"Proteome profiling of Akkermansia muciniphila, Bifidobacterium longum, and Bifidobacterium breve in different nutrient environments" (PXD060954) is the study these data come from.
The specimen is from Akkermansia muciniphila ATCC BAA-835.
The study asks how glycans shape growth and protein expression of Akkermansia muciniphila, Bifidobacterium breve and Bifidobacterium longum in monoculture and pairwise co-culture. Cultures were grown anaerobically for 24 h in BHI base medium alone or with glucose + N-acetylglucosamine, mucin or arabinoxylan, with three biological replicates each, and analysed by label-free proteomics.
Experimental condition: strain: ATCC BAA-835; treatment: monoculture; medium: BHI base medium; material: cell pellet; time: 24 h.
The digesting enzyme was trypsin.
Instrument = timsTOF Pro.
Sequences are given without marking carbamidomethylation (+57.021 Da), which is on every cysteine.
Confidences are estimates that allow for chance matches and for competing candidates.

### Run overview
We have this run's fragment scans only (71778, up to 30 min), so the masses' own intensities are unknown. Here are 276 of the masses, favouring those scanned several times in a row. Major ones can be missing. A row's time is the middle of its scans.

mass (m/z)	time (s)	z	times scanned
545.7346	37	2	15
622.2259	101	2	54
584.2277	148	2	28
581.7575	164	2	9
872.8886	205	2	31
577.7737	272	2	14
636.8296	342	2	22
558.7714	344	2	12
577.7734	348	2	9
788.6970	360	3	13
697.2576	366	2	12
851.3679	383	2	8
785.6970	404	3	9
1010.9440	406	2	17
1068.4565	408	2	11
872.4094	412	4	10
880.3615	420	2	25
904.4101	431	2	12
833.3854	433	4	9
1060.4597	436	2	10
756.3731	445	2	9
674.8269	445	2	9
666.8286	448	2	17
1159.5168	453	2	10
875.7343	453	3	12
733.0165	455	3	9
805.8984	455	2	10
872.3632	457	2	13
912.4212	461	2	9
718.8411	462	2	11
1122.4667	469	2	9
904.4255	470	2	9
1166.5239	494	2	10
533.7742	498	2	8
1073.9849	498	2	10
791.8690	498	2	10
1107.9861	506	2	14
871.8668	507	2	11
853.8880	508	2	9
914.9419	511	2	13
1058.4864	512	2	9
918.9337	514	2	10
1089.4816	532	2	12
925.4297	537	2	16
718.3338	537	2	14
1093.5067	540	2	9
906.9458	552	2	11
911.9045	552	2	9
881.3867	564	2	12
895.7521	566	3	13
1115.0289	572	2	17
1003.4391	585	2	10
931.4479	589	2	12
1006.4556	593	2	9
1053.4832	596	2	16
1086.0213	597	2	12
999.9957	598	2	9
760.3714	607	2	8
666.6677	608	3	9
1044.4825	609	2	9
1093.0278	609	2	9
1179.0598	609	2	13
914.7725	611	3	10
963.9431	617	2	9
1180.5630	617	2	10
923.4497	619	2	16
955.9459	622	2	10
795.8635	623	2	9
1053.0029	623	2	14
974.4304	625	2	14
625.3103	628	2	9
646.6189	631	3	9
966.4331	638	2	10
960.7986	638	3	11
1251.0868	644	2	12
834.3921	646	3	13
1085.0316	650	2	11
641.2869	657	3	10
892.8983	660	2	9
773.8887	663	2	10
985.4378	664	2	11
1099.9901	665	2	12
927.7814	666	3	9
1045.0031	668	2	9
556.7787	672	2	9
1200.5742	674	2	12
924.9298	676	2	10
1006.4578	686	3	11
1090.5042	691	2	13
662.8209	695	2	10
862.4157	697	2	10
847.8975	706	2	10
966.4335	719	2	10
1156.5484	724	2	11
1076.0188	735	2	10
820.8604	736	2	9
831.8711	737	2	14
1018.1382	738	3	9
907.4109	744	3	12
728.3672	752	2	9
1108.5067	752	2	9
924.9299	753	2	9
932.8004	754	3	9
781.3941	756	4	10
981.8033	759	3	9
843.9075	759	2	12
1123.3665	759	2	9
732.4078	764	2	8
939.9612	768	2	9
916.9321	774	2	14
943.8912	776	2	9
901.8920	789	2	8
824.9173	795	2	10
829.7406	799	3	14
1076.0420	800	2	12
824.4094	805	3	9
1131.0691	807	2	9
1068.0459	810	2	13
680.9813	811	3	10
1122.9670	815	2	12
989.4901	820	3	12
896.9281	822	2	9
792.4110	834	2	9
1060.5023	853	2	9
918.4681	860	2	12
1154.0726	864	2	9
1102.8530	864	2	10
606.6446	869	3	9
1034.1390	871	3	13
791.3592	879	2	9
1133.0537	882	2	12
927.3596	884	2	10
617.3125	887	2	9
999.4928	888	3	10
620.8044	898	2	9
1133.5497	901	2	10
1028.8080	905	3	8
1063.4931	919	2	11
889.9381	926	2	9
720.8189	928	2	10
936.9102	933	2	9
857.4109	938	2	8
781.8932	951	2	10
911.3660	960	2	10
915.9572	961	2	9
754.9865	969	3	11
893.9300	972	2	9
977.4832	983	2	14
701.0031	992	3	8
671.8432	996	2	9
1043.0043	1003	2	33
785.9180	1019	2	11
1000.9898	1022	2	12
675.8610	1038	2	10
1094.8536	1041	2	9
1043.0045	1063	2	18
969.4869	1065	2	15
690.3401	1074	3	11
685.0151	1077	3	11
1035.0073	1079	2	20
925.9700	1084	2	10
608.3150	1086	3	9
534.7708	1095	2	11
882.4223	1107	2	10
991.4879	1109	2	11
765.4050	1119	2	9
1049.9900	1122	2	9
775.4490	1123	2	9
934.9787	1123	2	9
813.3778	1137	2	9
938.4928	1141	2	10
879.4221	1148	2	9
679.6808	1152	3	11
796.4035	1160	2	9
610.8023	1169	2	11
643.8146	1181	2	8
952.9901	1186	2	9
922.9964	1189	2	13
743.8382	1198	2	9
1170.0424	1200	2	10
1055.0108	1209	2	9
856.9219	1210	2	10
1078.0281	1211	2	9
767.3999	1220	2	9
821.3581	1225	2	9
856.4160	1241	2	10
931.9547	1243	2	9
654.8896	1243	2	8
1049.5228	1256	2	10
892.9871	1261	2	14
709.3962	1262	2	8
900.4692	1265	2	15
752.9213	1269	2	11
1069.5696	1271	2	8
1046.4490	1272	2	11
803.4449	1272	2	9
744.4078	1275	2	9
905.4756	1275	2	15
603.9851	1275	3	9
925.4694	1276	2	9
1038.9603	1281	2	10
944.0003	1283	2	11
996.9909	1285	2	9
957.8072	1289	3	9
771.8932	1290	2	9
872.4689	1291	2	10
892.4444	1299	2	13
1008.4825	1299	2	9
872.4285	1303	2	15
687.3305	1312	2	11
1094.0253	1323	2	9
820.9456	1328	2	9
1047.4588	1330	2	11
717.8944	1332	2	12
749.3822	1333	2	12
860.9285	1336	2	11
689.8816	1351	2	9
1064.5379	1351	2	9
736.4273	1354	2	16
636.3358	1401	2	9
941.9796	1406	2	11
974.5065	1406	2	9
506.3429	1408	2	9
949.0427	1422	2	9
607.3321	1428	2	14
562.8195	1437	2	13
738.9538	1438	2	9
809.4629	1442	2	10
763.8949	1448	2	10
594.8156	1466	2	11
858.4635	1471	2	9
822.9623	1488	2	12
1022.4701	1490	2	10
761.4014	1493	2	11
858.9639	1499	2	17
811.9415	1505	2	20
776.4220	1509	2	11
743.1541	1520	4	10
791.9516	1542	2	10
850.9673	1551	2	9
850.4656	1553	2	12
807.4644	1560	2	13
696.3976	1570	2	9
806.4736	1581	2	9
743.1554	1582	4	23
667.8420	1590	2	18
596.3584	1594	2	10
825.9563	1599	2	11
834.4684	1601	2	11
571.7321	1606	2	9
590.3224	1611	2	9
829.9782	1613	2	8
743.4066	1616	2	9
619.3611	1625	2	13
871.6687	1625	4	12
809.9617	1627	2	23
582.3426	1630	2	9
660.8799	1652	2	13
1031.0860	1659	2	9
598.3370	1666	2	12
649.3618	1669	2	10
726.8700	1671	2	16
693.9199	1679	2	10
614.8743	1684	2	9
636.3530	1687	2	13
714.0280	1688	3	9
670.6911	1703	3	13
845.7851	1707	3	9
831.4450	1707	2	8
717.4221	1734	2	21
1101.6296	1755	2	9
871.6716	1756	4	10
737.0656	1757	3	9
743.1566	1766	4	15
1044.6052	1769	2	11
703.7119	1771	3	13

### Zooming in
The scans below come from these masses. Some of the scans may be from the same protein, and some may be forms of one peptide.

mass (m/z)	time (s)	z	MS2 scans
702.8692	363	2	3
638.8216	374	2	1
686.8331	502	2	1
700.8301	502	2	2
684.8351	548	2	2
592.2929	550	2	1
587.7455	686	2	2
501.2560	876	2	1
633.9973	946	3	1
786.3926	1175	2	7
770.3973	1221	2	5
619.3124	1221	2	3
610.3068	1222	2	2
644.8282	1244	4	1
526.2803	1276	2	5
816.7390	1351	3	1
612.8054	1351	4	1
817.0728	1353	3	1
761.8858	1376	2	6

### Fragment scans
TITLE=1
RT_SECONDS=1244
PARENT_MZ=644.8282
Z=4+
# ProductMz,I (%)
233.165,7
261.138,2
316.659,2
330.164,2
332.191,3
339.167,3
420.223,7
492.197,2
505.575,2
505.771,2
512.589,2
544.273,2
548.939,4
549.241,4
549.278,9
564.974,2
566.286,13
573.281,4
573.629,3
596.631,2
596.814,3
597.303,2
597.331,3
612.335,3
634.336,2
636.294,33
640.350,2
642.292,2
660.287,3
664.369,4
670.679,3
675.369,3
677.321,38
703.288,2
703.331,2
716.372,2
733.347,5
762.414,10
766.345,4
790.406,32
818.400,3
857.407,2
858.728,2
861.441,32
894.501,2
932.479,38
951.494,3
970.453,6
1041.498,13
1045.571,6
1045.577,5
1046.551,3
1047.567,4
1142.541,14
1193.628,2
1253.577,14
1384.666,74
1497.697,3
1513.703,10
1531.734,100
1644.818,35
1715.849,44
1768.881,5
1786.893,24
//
Leading candidate: KAGYEQIAAIFLETADNEKEHAK
Assignment confidence: firm, 99%
Annotation:
1531.734: y(13)+
1384.666: y(12)+
1715.849: y(15)+
932.479: b(9)+
677.321: b(6)+
1644.818: y(14)+
636.294: y(11)++
790.406: b(7)+
861.441: b(8)+
1786.893: y(16)+
1142.541: y(10)+
1253.577: y(11)-H2O+
1041.498: y(9)+
762.414: a(7)+
1513.703: y(13)-H2O+
420.223: b(4)+
970.453: y(8)+
1045.571: b(10)+
1768.881: y(16)-H2O+
548.939: y(14)+++
339.167: b(6)++
612.335: y(5)+
596.814: b(11)++
660.287: b(6)-NH3+
330.164: b(6)-H2O++

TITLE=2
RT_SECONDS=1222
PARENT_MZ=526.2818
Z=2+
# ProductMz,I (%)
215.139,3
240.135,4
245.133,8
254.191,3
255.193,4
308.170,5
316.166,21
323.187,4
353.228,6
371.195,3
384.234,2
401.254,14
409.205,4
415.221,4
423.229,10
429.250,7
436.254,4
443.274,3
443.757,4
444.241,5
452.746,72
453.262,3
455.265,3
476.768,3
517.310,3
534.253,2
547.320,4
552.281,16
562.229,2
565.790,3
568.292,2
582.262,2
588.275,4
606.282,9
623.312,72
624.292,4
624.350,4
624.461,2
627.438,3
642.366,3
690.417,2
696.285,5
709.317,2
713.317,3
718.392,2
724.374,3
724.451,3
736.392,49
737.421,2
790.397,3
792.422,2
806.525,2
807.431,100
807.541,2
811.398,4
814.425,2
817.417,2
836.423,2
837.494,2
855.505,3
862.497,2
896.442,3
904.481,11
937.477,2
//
Leading candidate: FPAIAETFR
Assignment confidence: firm, 99%
Annotation:
807.431: y(7)+
452.746: y(8)++
623.312: y(5)+
736.392: y(6)+
316.166: b(3)+
552.281: y(4)+
401.254: a(4)+
904.481: y(8)+
423.229: y(3)+
606.282: y(5)-NH3+
429.250: b(4)+
444.241: y(8)-NH3++
790.397: y(7)-NH3+
718.392: y(6)-H2O+

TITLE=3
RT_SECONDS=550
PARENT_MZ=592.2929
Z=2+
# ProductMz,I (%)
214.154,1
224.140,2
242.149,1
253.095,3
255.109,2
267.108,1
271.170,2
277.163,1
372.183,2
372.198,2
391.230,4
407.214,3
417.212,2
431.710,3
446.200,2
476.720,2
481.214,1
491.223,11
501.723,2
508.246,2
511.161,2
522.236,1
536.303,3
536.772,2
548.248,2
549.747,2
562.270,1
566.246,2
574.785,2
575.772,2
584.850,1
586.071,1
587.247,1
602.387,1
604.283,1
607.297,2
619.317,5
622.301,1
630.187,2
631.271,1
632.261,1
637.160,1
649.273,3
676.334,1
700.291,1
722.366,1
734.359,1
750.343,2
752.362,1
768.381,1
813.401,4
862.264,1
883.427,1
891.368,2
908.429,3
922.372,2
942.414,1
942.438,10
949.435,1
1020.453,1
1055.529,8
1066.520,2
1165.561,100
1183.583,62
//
Leading candidate: QLEHGGQWTK
Assignment confidence: firm, 99%
Annotation:
1183.583: parent+
491.223: b(4)-NH3+
942.438: y(8)+
1055.529: y(9)+
619.317: y(5)+
813.401: y(7)+
548.248: b(5)-NH3+
417.212: y(3)-NH3+
508.246: b(4)+
750.343: b(7)+
224.140: b(2)-H2O+
242.149: b(2)+
676.334: y(6)+
604.283: b(6)-H2O+
214.154: a(2)+
1020.453: b(9)-NH3+
622.301: b(6)+

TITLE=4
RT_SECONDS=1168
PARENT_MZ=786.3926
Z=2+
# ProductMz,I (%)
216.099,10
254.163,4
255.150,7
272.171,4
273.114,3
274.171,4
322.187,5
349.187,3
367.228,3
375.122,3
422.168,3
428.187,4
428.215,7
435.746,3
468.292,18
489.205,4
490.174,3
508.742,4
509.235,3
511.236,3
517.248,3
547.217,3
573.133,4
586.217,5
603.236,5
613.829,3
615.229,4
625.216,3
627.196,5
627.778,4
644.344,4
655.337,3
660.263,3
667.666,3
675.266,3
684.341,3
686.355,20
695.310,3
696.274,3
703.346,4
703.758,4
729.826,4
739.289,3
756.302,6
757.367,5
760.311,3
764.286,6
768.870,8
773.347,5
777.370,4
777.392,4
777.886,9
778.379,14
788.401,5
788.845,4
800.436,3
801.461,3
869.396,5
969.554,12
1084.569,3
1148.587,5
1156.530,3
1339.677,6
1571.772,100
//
Leading candidate: QSGNTDGLIW(diox)PVPR
Assignment confidence: good, 90%
Annotation:
1571.772: parent+
686.355: y(5)+
468.292: y(4)+
969.554: y(8)+
216.099: b(2)+
777.886: parent-NH3++
255.150: y(2)-NH3+
1339.677: y(12)-NH3+
756.302: b(8)-NH3+
586.217: b(6)-NH3+
603.236: b(6)+
869.396: b(9)-NH3+
773.347: b(8)+
777.392: parent-H2O++
254.163: y(2)-H2O+
272.171: y(2)+
273.114: b(3)+
1084.569: y(9)+
660.263: b(7)+

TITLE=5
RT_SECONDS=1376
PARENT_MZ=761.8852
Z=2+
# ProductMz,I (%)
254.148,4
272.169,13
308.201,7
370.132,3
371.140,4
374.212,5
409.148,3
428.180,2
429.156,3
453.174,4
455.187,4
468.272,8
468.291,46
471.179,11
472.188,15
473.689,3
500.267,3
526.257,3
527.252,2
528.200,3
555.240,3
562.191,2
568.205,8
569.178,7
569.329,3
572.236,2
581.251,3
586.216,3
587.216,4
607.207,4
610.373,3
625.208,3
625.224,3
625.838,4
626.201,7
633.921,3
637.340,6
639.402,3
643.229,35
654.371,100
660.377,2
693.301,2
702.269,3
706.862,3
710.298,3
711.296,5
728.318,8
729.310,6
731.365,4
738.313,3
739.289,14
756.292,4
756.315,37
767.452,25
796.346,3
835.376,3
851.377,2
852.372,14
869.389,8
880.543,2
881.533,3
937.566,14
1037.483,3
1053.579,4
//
Leading candidate: (pyro)-QSGNTDGLIWPVPR
Assignment confidence: firm, 99%
Annotation:
654.371: y(5)+
468.291: y(4)+
756.315: b(8)+
643.229: b(7)+
767.452: y(6)+
852.372: b(9)-NH3+
937.566: y(8)+
739.289: b(8)-NH3+
272.169: y(2)+
471.179: b(5)+
869.389: b(9)+
568.205: b(6)-H2O+
728.318: a(8)+
626.201: b(7)-NH3+
569.178: b(6)-NH3+
637.340: y(5)-NH3+
625.838: y(11)-NH3++
453.174: b(5)-H2O+
1037.483: b(10)-H2O+
738.313: b(8)-H2O+
625.224: b(7)-H2O+
370.132: b(4)+
586.216: b(6)+
880.543: y(7)+
851.377: b(9)-H2O+

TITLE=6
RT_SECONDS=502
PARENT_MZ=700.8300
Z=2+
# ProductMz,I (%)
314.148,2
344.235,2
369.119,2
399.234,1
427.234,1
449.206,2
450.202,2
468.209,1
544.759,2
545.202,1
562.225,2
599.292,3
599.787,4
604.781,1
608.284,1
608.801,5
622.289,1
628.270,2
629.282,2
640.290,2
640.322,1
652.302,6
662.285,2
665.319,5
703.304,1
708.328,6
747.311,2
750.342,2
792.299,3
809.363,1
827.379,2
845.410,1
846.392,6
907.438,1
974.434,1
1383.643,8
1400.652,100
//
Leading candidate: ANQLEHGGQW(diox)TK
Assignment confidence: good, 85%
Annotation:
1400.652: parent+
708.328: y(6)+
665.319: y(11)++
599.787: y(10)-NH3++
599.292: y(10)-H2O++
314.148: b(3)+
750.342: b(7)+
827.379: y(7)-H2O+
449.206: y(3)-NH3+
399.234: a(4)+
608.284: y(10)++
974.434: y(8)+
427.234: b(4)+

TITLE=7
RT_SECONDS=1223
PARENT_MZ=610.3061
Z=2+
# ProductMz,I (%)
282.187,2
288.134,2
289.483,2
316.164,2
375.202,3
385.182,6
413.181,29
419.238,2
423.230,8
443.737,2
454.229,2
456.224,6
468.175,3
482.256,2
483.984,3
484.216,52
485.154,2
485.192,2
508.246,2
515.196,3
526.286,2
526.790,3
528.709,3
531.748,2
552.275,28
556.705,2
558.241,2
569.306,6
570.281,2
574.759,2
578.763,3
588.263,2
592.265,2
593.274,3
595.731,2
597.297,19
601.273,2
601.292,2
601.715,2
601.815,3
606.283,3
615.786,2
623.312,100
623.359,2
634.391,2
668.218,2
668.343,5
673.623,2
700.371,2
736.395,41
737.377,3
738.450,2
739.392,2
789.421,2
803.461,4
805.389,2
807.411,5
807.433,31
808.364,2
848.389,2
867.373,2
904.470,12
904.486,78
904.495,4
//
Against scan 2, this peptide measures about 168.05 Da heavier. Shared peaks include that scan's y(3)+, y(4)+, y(5)+, y(6)+, y(7)+ and y(8)+. Moved by the same mass: scan 2's b(3)+ to 484.216 (b(5)+ here), b(4)+ to 597.297 (b(6)+ here).
Leading candidate: (pyro)-EGFPAIAETFR
Assignment confidence: fair, 75%
Annotation:
623.312: y(5)+
904.486: y(8)+
484.216: b(5)+
736.395: y(6)+
807.433: y(7)+
413.181: b(4)+
552.275: y(4)+
597.297: b(6)+
423.230: y(3)+
569.306: a(6)+
456.224: a(5)+
668.343: b(7)+
606.283: y(5)-NH3+
288.134: a(3)+
789.421: y(7)-H2O+
482.256: int. PAIAE
443.737: y(8)-H2O++
601.292: parent-H2O++
316.164: int. FPA
526.286: y(9)++

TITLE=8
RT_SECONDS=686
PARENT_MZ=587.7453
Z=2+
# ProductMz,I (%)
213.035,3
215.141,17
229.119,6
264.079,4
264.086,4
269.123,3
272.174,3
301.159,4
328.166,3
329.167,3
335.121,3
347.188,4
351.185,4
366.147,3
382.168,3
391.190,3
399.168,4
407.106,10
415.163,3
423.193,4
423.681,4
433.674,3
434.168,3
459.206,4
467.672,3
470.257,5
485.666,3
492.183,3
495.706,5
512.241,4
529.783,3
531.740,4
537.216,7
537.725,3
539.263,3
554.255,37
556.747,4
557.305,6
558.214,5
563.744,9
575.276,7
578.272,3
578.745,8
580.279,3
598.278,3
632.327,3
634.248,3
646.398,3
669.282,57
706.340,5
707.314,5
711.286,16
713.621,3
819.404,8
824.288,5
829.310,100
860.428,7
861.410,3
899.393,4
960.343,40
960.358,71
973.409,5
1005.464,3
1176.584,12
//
Leading candidate: TLMCDYSER
Assignment confidence: firm, 99%
Annotation:
829.310: y(6)+
960.358: y(7)+
669.282: y(5)+
554.255: y(4)+
215.141: b(2)+
407.106: int. MCD
578.745: parent-H2O++
537.216: y(8)++
391.190: y(3)+
415.163: y(6)++
328.166: b(3)-H2O+
269.123: y(4)-NH3++

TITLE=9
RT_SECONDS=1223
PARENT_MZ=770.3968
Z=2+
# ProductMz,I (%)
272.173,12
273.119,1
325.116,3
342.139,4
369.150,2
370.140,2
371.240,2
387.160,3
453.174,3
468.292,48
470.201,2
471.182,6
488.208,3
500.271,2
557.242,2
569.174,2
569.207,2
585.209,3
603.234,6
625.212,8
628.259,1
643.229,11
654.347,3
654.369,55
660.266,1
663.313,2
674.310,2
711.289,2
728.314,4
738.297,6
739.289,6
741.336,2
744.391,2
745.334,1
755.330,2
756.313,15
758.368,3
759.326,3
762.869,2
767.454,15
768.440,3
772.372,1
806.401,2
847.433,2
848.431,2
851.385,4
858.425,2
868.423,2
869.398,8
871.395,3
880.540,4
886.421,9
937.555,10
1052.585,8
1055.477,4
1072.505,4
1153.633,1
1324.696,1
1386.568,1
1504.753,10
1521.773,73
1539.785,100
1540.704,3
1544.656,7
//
Compared with scan 5, the neutral mass is about 17.02 Da heavier. Shared peaks include scan 5's y(2)+, y(4)+, y(5)+, y(6)+, y(7)+ and y(8)+. Shifted by that mass: scan 5's b(4)+ to 387.160, b(5)+ to 488.208, b(6)+ to 603.234, b(9)+ to 886.421.
Leading candidate: QSGNTDGLIWPVPR
Assignment confidence: firm, 99%
Annotation:
1539.785: parent+
654.369: y(5)+
468.292: y(4)+
767.454: y(6)+
756.313: b(8)-NH3+
272.173: y(2)+
643.229: b(7)-NH3+
937.555: y(8)+
886.421: b(9)+
869.398: b(9)-NH3+
1052.585: y(9)+
471.182: b(5)-NH3+
603.234: b(6)+
1055.477: b(10)-NH3+
880.540: y(7)+
1072.505: b(10)+
387.160: b(4)+
488.208: b(5)+
654.347: y(12)-NH3++
470.201: b(5)-H2O+
371.240: y(3)+
369.150: b(4)-H2O+
755.330: b(8)-H2O+
858.425: a(9)+
868.423: b(9)-H2O+
370.140: b(4)-NH3+
1324.696: y(12)+
1153.633: y(10)+
273.119: b(3)+

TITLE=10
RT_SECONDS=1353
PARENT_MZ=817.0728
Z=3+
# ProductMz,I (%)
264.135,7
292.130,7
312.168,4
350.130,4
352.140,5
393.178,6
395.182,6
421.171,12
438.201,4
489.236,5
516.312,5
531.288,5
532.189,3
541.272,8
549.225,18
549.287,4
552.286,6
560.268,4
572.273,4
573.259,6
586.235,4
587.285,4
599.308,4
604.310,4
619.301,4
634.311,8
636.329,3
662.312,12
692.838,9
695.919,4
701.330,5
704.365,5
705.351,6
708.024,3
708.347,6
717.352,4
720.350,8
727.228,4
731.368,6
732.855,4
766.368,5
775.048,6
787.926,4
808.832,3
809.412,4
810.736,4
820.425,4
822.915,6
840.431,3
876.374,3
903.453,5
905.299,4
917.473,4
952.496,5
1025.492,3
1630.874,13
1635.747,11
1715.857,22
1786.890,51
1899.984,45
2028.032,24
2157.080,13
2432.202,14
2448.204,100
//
Leading candidate: AGYEQIAAIFLETADNEKEHAK selected as M+1
Assignment confidence: good, 90%
Annotation:
2448.204: parent+
1786.890: y(16)+
1899.984: y(17)+
2028.032: y(18)+
1715.857: y(15)+
549.225: b(5)+
2157.080: y(19)+
662.312: b(6)+
421.171: b(4)+
692.838: y(12)++
292.130: b(3)+
264.135: a(3)+
822.915: y(14)++
393.178: a(4)+
766.368: y(13)++
810.736: parent-H2O+++
917.473: b(9)+

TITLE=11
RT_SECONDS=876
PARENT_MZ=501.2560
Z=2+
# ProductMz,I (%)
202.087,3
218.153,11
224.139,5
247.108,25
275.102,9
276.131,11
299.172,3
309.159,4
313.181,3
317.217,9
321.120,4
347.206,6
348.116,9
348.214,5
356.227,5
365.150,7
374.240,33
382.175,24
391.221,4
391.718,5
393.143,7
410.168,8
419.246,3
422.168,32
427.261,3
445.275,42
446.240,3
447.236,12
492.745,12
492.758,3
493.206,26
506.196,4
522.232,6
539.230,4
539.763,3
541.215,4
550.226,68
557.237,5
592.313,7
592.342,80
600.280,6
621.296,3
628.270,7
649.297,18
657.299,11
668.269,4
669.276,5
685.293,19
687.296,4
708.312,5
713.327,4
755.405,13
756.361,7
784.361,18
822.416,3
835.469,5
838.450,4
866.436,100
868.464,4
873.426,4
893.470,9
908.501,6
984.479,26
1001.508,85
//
Leading candidate: YT(-h2o)YFAGVAK
Assignment confidence: good, 90%
Annotation:
1001.508: parent+
592.342: y(6)+
445.275: y(5)+
374.240: y(4)+
247.108: b(2)+
382.175: a(3)+
685.293: b(6)+
784.361: b(7)+
755.405: y(7)+
492.745: parent-NH3++
657.299: a(6)+
218.153: y(2)+
276.131: int. FAG
317.217: y(3)+
410.168: b(3)+
628.270: b(5)+
600.280: a(5)+
356.227: y(4)-H2O+
557.237: b(4)+
539.230: b(4)-H2O+
838.450: y(8)+
299.172: int. AGVA

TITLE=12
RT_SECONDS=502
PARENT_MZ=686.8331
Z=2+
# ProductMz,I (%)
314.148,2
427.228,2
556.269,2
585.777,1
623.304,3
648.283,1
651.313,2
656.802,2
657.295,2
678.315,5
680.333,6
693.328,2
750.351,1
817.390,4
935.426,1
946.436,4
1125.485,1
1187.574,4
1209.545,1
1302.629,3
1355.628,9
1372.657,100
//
Relative to scan 6, this peptide measures about 27.99 Da lighter. Recurring here: that scan's b(3)+, b(4)+ and b(7)+. Moved by the same mass, divided by the ion's charge: scan 6's y(6)+ to 680.333, y(8)+ to 946.436, y(11)++ to 651.313.
Leading candidate: ANQLEHGGQW(kyn)TK
Assignment confidence: good, 90%
Annotation:
1372.657: parent+
680.333: y(6)+
678.315: parent-NH3++
946.436: y(8)+
1187.574: y(10)+
817.390: y(7)+
623.304: y(5)+
556.269: b(5)+
314.148: b(3)+
651.313: y(11)++
693.328: b(6)+
427.228: b(4)+
935.426: b(9)+
585.777: y(10)-NH3++
750.351: b(7)+

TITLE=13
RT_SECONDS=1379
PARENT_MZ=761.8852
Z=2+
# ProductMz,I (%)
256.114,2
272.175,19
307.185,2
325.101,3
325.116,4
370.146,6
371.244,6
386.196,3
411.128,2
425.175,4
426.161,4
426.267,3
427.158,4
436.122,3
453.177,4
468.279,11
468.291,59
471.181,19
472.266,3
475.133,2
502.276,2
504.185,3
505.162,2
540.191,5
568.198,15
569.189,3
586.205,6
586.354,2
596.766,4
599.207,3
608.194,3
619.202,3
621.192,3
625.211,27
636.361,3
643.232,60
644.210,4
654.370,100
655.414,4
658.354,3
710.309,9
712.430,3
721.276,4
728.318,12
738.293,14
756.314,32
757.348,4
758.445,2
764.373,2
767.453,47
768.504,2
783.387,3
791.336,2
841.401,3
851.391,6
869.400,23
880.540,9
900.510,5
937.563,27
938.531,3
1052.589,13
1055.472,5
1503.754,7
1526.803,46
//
Same precursor as scan 5 and at about the same time. Recurring here: scan 5's b(8)+, b(9)+, y(2)+, y(4)+, y(5)+, y(6)+, y(7)+ and y(8)+.
Leading candidate: (pyro)-QSGNTDGLIWPVPR
Assignment confidence: firm, 99%
Annotation:
654.370: y(5)+
643.232: b(7)+
468.291: y(4)+
767.453: y(6)+
756.314: b(8)+
937.563: y(8)+
625.211: b(7)-H2O+
869.400: b(9)+
272.175: y(2)+
471.181: b(5)+
568.198: b(6)-H2O+
738.293: b(8)-H2O+
1052.589: y(9)+
728.318: a(8)+
880.540: y(7)+
586.205: b(6)+
851.391: b(9)-H2O+
371.244: y(3)+
1055.472: b(10)+
453.177: b(5)-H2O+
841.401: a(9)+
569.189: b(6)-NH3+

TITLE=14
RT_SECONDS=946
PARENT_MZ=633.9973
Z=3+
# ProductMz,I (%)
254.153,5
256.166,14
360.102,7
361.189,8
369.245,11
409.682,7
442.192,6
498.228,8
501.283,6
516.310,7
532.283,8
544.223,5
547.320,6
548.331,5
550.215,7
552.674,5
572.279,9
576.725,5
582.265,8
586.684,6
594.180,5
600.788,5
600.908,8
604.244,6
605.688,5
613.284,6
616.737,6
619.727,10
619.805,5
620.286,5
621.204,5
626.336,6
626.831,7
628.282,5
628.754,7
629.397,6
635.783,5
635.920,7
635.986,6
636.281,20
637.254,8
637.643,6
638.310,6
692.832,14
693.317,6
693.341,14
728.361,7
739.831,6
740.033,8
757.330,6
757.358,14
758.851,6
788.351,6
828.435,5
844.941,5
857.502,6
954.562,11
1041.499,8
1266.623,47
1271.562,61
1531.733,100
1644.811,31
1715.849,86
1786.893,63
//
Relative to scan 1, this peptide measures about 676.31 Da lighter. Shared peaks include scan 1's y(9)+, y(11)++, y(13)+, y(14)+, y(15)+ and y(16)+. Moved by the same mass: that scan's b(9)+ to 256.166 (b(3)+ here).
Leading candidate: IAAIFLETADNEKEHAK
Assignment confidence: good, 85%
Annotation:
1531.733: y(13)+
1715.849: y(15)+
1786.893: y(16)+
1271.562: y(11)+
1644.811: y(14)+
636.281: y(11)++
256.166: b(3)+
757.358: y(13)-H2O++
692.832: y(12)++
369.245: b(4)+
1041.499: y(9)+
516.310: b(5)+
629.397: b(6)+

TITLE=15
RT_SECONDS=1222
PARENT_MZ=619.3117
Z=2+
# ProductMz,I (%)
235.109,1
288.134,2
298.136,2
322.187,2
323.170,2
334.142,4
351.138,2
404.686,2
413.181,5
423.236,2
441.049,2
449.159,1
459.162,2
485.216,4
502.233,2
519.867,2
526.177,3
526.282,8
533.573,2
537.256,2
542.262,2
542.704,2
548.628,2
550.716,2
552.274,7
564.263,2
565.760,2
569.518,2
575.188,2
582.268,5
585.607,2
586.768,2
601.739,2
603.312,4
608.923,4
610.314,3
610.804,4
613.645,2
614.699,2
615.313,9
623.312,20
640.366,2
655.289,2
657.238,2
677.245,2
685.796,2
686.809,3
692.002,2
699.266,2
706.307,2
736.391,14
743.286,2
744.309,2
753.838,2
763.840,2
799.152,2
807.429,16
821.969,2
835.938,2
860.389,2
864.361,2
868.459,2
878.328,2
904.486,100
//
Relative to scan 2, this peptide measures about 186.06 Da heavier. Shared peaks include that scan's y(3)+, y(4)+, y(5)+, y(6)+, y(7)+ and y(8)+. Shifted by that mass: that scan's b(3)+ to 502.233 (b(5)+ here), b(4)+ to 615.313 (b(6)+ here).
Leading candidate: EGFPAIAETFR
Assignment confidence: firm, 99%
Annotation:
904.486: y(8)+
623.312: y(5)+
807.429: y(7)+
736.391: y(6)+
615.313: b(6)+
526.282: y(9)++
552.274: y(4)+
413.181: b(4)-H2O+
334.142: b(3)+
610.804: parent-NH3++
610.314: parent-H2O++
423.236: y(3)+
322.187: y(2)+
502.233: b(5)+

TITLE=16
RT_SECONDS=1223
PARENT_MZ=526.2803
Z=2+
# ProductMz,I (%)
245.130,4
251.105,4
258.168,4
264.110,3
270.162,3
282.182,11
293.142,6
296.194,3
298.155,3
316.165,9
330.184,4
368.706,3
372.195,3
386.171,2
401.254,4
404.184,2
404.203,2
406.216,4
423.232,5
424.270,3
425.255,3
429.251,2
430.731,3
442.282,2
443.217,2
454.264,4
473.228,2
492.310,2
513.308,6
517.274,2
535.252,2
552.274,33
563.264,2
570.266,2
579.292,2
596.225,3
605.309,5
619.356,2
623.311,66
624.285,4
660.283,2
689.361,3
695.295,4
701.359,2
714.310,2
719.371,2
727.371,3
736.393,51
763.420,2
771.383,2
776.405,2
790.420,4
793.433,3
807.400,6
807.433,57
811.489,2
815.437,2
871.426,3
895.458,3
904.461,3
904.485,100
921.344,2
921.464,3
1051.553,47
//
The same precursor as scan 2 and at about the same time. Recurring here: scan 2's b(3)+, b(4)+, y(3)+, y(4)+, y(5)+, y(6)+, y(7)+ and y(8)+.
Leading candidate: FPAIAETFR
Assignment confidence: firm, 99%
Annotation:
904.485: y(8)+
623.311: y(5)+
807.433: y(7)+
736.393: y(6)+
1051.553: parent+
552.274: y(4)+
282.182: int. PAI
316.165: b(3)+
605.309: y(5)-H2O+
423.232: y(3)+
401.254: a(4)+
790.420: y(7)-NH3+
245.130: b(2)+
406.216: y(3)-NH3+
368.706: y(6)++
298.155: b(3)-H2O+
535.252: y(4)-NH3+
429.251: b(4)+
719.371: y(6)-NH3+
517.274: parent-H2O++

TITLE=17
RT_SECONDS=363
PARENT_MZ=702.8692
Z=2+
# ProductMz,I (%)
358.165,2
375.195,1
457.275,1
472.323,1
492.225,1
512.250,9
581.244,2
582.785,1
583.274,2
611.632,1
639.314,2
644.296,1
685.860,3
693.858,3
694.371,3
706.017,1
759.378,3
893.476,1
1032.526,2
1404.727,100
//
Leading candidate: KIASVEQHHEAR
Assignment confidence: tentative, 60%
Annotation:
1404.727: parent+
512.250: y(4)+
694.371: parent-NH3++
693.858: parent-H2O++
759.378: y(6)-H2O+
358.165: y(3)-NH3+
375.195: y(3)+
893.476: b(8)+

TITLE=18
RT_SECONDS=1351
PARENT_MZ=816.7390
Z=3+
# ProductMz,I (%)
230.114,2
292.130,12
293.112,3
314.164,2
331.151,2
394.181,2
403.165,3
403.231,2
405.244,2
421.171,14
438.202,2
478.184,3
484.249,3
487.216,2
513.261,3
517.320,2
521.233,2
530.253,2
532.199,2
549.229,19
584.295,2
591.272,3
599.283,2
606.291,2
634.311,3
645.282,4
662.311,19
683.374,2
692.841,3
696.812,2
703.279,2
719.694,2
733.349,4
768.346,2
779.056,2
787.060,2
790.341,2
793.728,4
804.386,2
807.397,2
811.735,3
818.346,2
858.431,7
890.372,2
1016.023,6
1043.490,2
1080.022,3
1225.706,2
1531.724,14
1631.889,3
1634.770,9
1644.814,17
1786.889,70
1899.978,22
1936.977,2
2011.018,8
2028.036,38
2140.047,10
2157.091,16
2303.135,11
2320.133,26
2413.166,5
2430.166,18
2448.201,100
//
Relative to scan 1, this peptide measures about 128.09 Da lighter. Recurring here: that scan's y(13)+, y(14)+ and y(16)+. Moved by the same mass: scan 1's b(4)+ to 292.130 (b(3)+ here), b(6)+ to 549.229 (b(5)+ here), b(7)+ to 662.311 (b(6)+ here), b(8)+ to 733.349 (b(7)+ here), b(9)+ to 804.386 (b(8)+ here).
Leading candidate: AGYEQIAAIFLETADNEKEHAK
Assignment confidence: good, 90%
Annotation:
2448.201: parent+
1786.889: y(16)+
2028.036: y(18)+
2320.133: y(20)+
1899.978: y(17)+
662.311: b(6)+
549.229: b(5)+
1644.814: y(14)+
2157.091: y(19)+
1531.724: y(13)+
421.171: b(4)+
292.130: b(3)+
2303.135: y(20)-NH3+
2140.047: y(19)-NH3+
2011.018: y(18)-NH3+
858.431: y(15)++
733.349: b(7)+
645.282: b(6)-NH3+
293.112: int. YE
403.165: b(4)-H2O+
692.841: y(12)++
484.249: y(4)+
532.199: b(5)-NH3+
804.386: b(8)+
487.216: int. DNEK
403.231: int. AAIF
719.694: y(19)+++
521.233: a(5)+

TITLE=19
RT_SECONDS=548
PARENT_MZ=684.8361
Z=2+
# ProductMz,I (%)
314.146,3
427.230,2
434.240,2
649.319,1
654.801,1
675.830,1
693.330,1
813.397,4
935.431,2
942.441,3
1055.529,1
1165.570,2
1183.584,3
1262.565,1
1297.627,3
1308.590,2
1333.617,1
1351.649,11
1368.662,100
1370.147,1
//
Against scan 12, the neutral mass is about 3.99 Da lighter. Shared peaks include scan 12's b(3)+, b(4)+, b(6)+ and b(9)+. Moved by the same mass, divided by the ion's charge: scan 12's y(7)+ to 813.397, y(8)+ to 942.441, y(10)+ to 1183.584, y(11)++ to 649.319.
Leading candidate: ANQLEHGGQWTK
Assignment confidence: firm, 99%
Annotation:
1368.662: parent+
813.397: y(7)+
1183.584: y(10)+
1297.627: y(11)+
314.146: b(3)+
942.441: y(8)+
1165.570: y(10)-H2O+
935.431: b(9)+
434.240: y(3)+
427.230: b(4)+
675.830: parent-H2O++
693.330: b(6)+
1055.529: y(9)+
649.319: y(11)++

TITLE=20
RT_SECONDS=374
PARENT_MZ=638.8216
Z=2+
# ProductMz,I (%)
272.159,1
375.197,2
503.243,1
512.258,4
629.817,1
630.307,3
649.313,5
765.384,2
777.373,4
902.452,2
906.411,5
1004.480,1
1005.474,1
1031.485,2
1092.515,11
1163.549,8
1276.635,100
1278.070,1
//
Leading candidate: IASVEQHHEAR
Assignment confidence: firm, 99%
Annotation:
1276.635: parent+
1092.515: y(9)+
1163.549: y(10)+
906.411: y(7)+
649.313: y(5)+
512.258: y(4)+
777.373: y(6)+
630.307: parent-NH3++
1031.485: b(9)+
375.197: y(3)+
765.384: b(7)+
902.452: b(8)+
629.817: parent-H2O++
503.243: y(8)++
1005.474: y(8)+
272.159: b(3)+

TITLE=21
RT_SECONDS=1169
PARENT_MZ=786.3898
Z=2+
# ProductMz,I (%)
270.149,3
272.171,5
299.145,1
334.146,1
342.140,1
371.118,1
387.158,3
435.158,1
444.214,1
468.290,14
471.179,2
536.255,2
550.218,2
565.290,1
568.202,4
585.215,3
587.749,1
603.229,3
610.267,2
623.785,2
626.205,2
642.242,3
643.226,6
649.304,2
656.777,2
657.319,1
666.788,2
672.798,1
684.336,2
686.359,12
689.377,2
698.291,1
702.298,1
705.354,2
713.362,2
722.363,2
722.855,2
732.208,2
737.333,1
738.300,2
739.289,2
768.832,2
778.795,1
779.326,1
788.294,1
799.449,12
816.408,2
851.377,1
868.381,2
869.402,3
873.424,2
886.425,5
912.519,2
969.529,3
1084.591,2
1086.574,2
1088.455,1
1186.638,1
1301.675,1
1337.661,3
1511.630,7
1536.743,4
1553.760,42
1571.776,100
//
Same precursor as scan 4 and at about the same time. Recurring here: that scan's b(6)+, y(2)+, y(4)+, y(5)+ and y(9)+.
Leading candidate: QSGNTDGLIW(diox)PVPR
Assignment confidence: good, 90%
Annotation:
1571.776: parent+
468.290: y(4)+
686.359: y(5)+
799.449: y(6)+
643.226: b(7)-NH3+
886.425: b(9)+
272.171: y(2)+
869.402: b(9)-NH3+
585.215: b(6)-H2O+
603.229: b(6)+
642.242: b(7)-H2O+
387.158: b(4)+
912.519: y(7)+
722.363: y(13)++
713.362: y(13)-H2O++
1084.591: y(9)+
471.179: b(5)-NH3+

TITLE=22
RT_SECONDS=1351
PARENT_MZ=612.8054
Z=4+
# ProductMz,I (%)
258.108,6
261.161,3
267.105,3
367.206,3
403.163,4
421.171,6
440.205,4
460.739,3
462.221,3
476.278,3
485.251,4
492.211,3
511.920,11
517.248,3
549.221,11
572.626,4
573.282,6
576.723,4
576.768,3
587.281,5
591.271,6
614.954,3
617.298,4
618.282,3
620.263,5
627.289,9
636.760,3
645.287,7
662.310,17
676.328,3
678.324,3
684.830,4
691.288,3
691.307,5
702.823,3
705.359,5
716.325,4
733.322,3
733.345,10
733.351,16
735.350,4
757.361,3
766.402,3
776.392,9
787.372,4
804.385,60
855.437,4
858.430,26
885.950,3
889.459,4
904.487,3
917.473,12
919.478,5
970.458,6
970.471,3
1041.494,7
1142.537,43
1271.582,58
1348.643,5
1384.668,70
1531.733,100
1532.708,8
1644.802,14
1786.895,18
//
Same neutral mass as scan 18, in a different charge state and at about the same time. Recurring here: that scan's b(5)+, b(6)+, b(7)+, b(8)+, y(13)+, y(14)+, y(15)++ and y(16)+.
Leading candidate: AGYEQIAAIFLETADNEKEHAK
Assignment confidence: firm, 99%
Annotation:
1531.733: y(13)+
1384.668: y(12)+
804.385: b(8)+
1271.582: y(11)+
1142.537: y(10)+
858.430: y(15)++
1786.895: y(16)+
662.310: b(6)+
733.351: b(7)+
1644.802: y(14)+
917.473: b(9)+
549.221: b(5)+
776.392: a(8)+
627.289: y(11)-H2O++
1041.494: y(9)+
645.287: b(6)-NH3+
421.171: b(4)+
258.108: int. EQ
970.458: y(8)+
705.359: a(7)+
855.437: y(7)+
572.626: y(15)+++
716.325: b(7)-NH3+
403.163: b(4)-H2O+
261.161: int. IF
462.221: y(12)+++
757.361: y(13)-H2O++

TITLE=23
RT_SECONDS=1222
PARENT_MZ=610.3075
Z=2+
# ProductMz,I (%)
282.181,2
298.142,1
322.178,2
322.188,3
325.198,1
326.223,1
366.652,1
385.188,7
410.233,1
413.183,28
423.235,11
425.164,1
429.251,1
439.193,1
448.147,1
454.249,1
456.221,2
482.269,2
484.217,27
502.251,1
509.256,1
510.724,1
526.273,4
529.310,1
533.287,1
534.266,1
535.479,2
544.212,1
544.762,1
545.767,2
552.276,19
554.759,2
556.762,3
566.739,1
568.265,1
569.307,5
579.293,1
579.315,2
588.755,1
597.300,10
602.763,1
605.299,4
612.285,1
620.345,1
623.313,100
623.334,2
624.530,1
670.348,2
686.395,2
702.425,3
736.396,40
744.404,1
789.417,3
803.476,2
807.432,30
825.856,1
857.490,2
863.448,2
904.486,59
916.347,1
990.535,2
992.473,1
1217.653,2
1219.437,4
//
Compared with scan 15, this peptide measures about 18.01 Da lighter. Shared peaks include scan 15's y(2)+, y(3)+, y(4)+, y(5)+, y(6)+, y(7)+ and y(8)+. Moved by the same mass: scan 15's b(5)+ to 484.217, b(6)+ to 597.300.
Leading candidate: (pyro)-EGFPAIAETFR
Assignment confidence: fair, 75%
Annotation:
623.313: y(5)+
904.486: y(8)+
736.396: y(6)+
807.432: y(7)+
413.183: b(4)+
484.217: b(5)+
552.276: y(4)+
423.235: y(3)+
597.300: b(6)+
385.188: a(4)+
569.307: a(6)+
605.299: y(5)-H2O+
789.417: y(7)-H2O+
322.188: y(2)+
456.221: a(5)+
282.181: int. PAI
579.293: b(6)-H2O+
534.266: y(4)-H2O+
429.251: int. FPAI

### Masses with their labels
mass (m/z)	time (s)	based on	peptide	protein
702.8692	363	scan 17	KIASVEQHHEAR (uncertain)	Rubrerythrin (B2UPB0), if the peptide is right
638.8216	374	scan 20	IASVEQHHEAR	Rubrerythrin (B2UPB0)
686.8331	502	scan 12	ANQLEHGGQW(kyn)TK	5-oxopent-3-ene-1,2,5-tricarboxylate decarboxylase (B2ULC0)
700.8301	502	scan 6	ANQLEHGGQW(diox)TK	5-oxopent-3-ene-1,2,5-tricarboxylate decarboxylase (B2ULC0)
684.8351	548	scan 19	ANQLEHGGQWTK	5-oxopent-3-ene-1,2,5-tricarboxylate decarboxylase (B2ULC0)
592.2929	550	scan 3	QLEHGGQWTK	5-oxopent-3-ene-1,2,5-tricarboxylate decarboxylase (B2ULC0)
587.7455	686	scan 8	TLMCDYSER	5-oxopent-3-ene-1,2,5-tricarboxylate decarboxylase (B2ULC0)
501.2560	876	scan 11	YT(-h2o)YFAGVAK	Rubrerythrin (B2UPB0)
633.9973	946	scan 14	IAAIFLETADNEKEHAK	Rubrerythrin (B2UPB0)
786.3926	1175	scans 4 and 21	QSGNTDGLIW(diox)PVPR	5-oxopent-3-ene-1,2,5-tricarboxylate decarboxylase (B2ULC0)
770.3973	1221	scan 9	QSGNTDGLIWPVPR	5-oxopent-3-ene-1,2,5-tricarboxylate decarboxylase (B2ULC0)
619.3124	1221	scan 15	EGFPAIAETFR	Rubrerythrin (B2UPB0)
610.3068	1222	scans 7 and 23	(pyro)-EGFPAIAETFR (uncertain)	Rubrerythrin (B2UPB0), if the peptide is right
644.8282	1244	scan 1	KAGYEQIAAIFLETADNEKEHAK	Rubrerythrin (B2UPB0)
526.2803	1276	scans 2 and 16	FPAIAETFR	Rubrerythrin (B2UPB0)
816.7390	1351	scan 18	AGYEQIAAIFLETADNEKEHAK	Rubrerythrin (B2UPB0)
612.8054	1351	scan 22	AGYEQIAAIFLETADNEKEHAK	Rubrerythrin (B2UPB0)
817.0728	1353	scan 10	AGYEQIAAIFLETADNEKEHAK selected as M+1	Rubrerythrin (B2UPB0)
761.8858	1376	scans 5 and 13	(pyro)-QSGNTDGLIWPVPR	5-oxopent-3-ene-1,2,5-tricarboxylate decarboxylase (B2ULC0)

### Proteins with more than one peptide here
- Scans 1, 2, 10, 11, 14, 15, 16, 18, 20 and 22: 7 peptides of Rubrerythrin (Amuc_2072, B2UPB0). These scans cover residues 27-58, 112-122 and 124-134 of its 191 residues. Scans 7, 17 and 23 may belong here too.
- Scans 3, 4, 5, 6, 8, 9, 12, 13, 19 and 21: 4 peptides of 5-oxopent-3-ene-1,2,5-tricarboxylate decarboxylase (Amuc_0064, B2ULC0). These scans cover residues 160-180 and 218-231 of its 292 residues.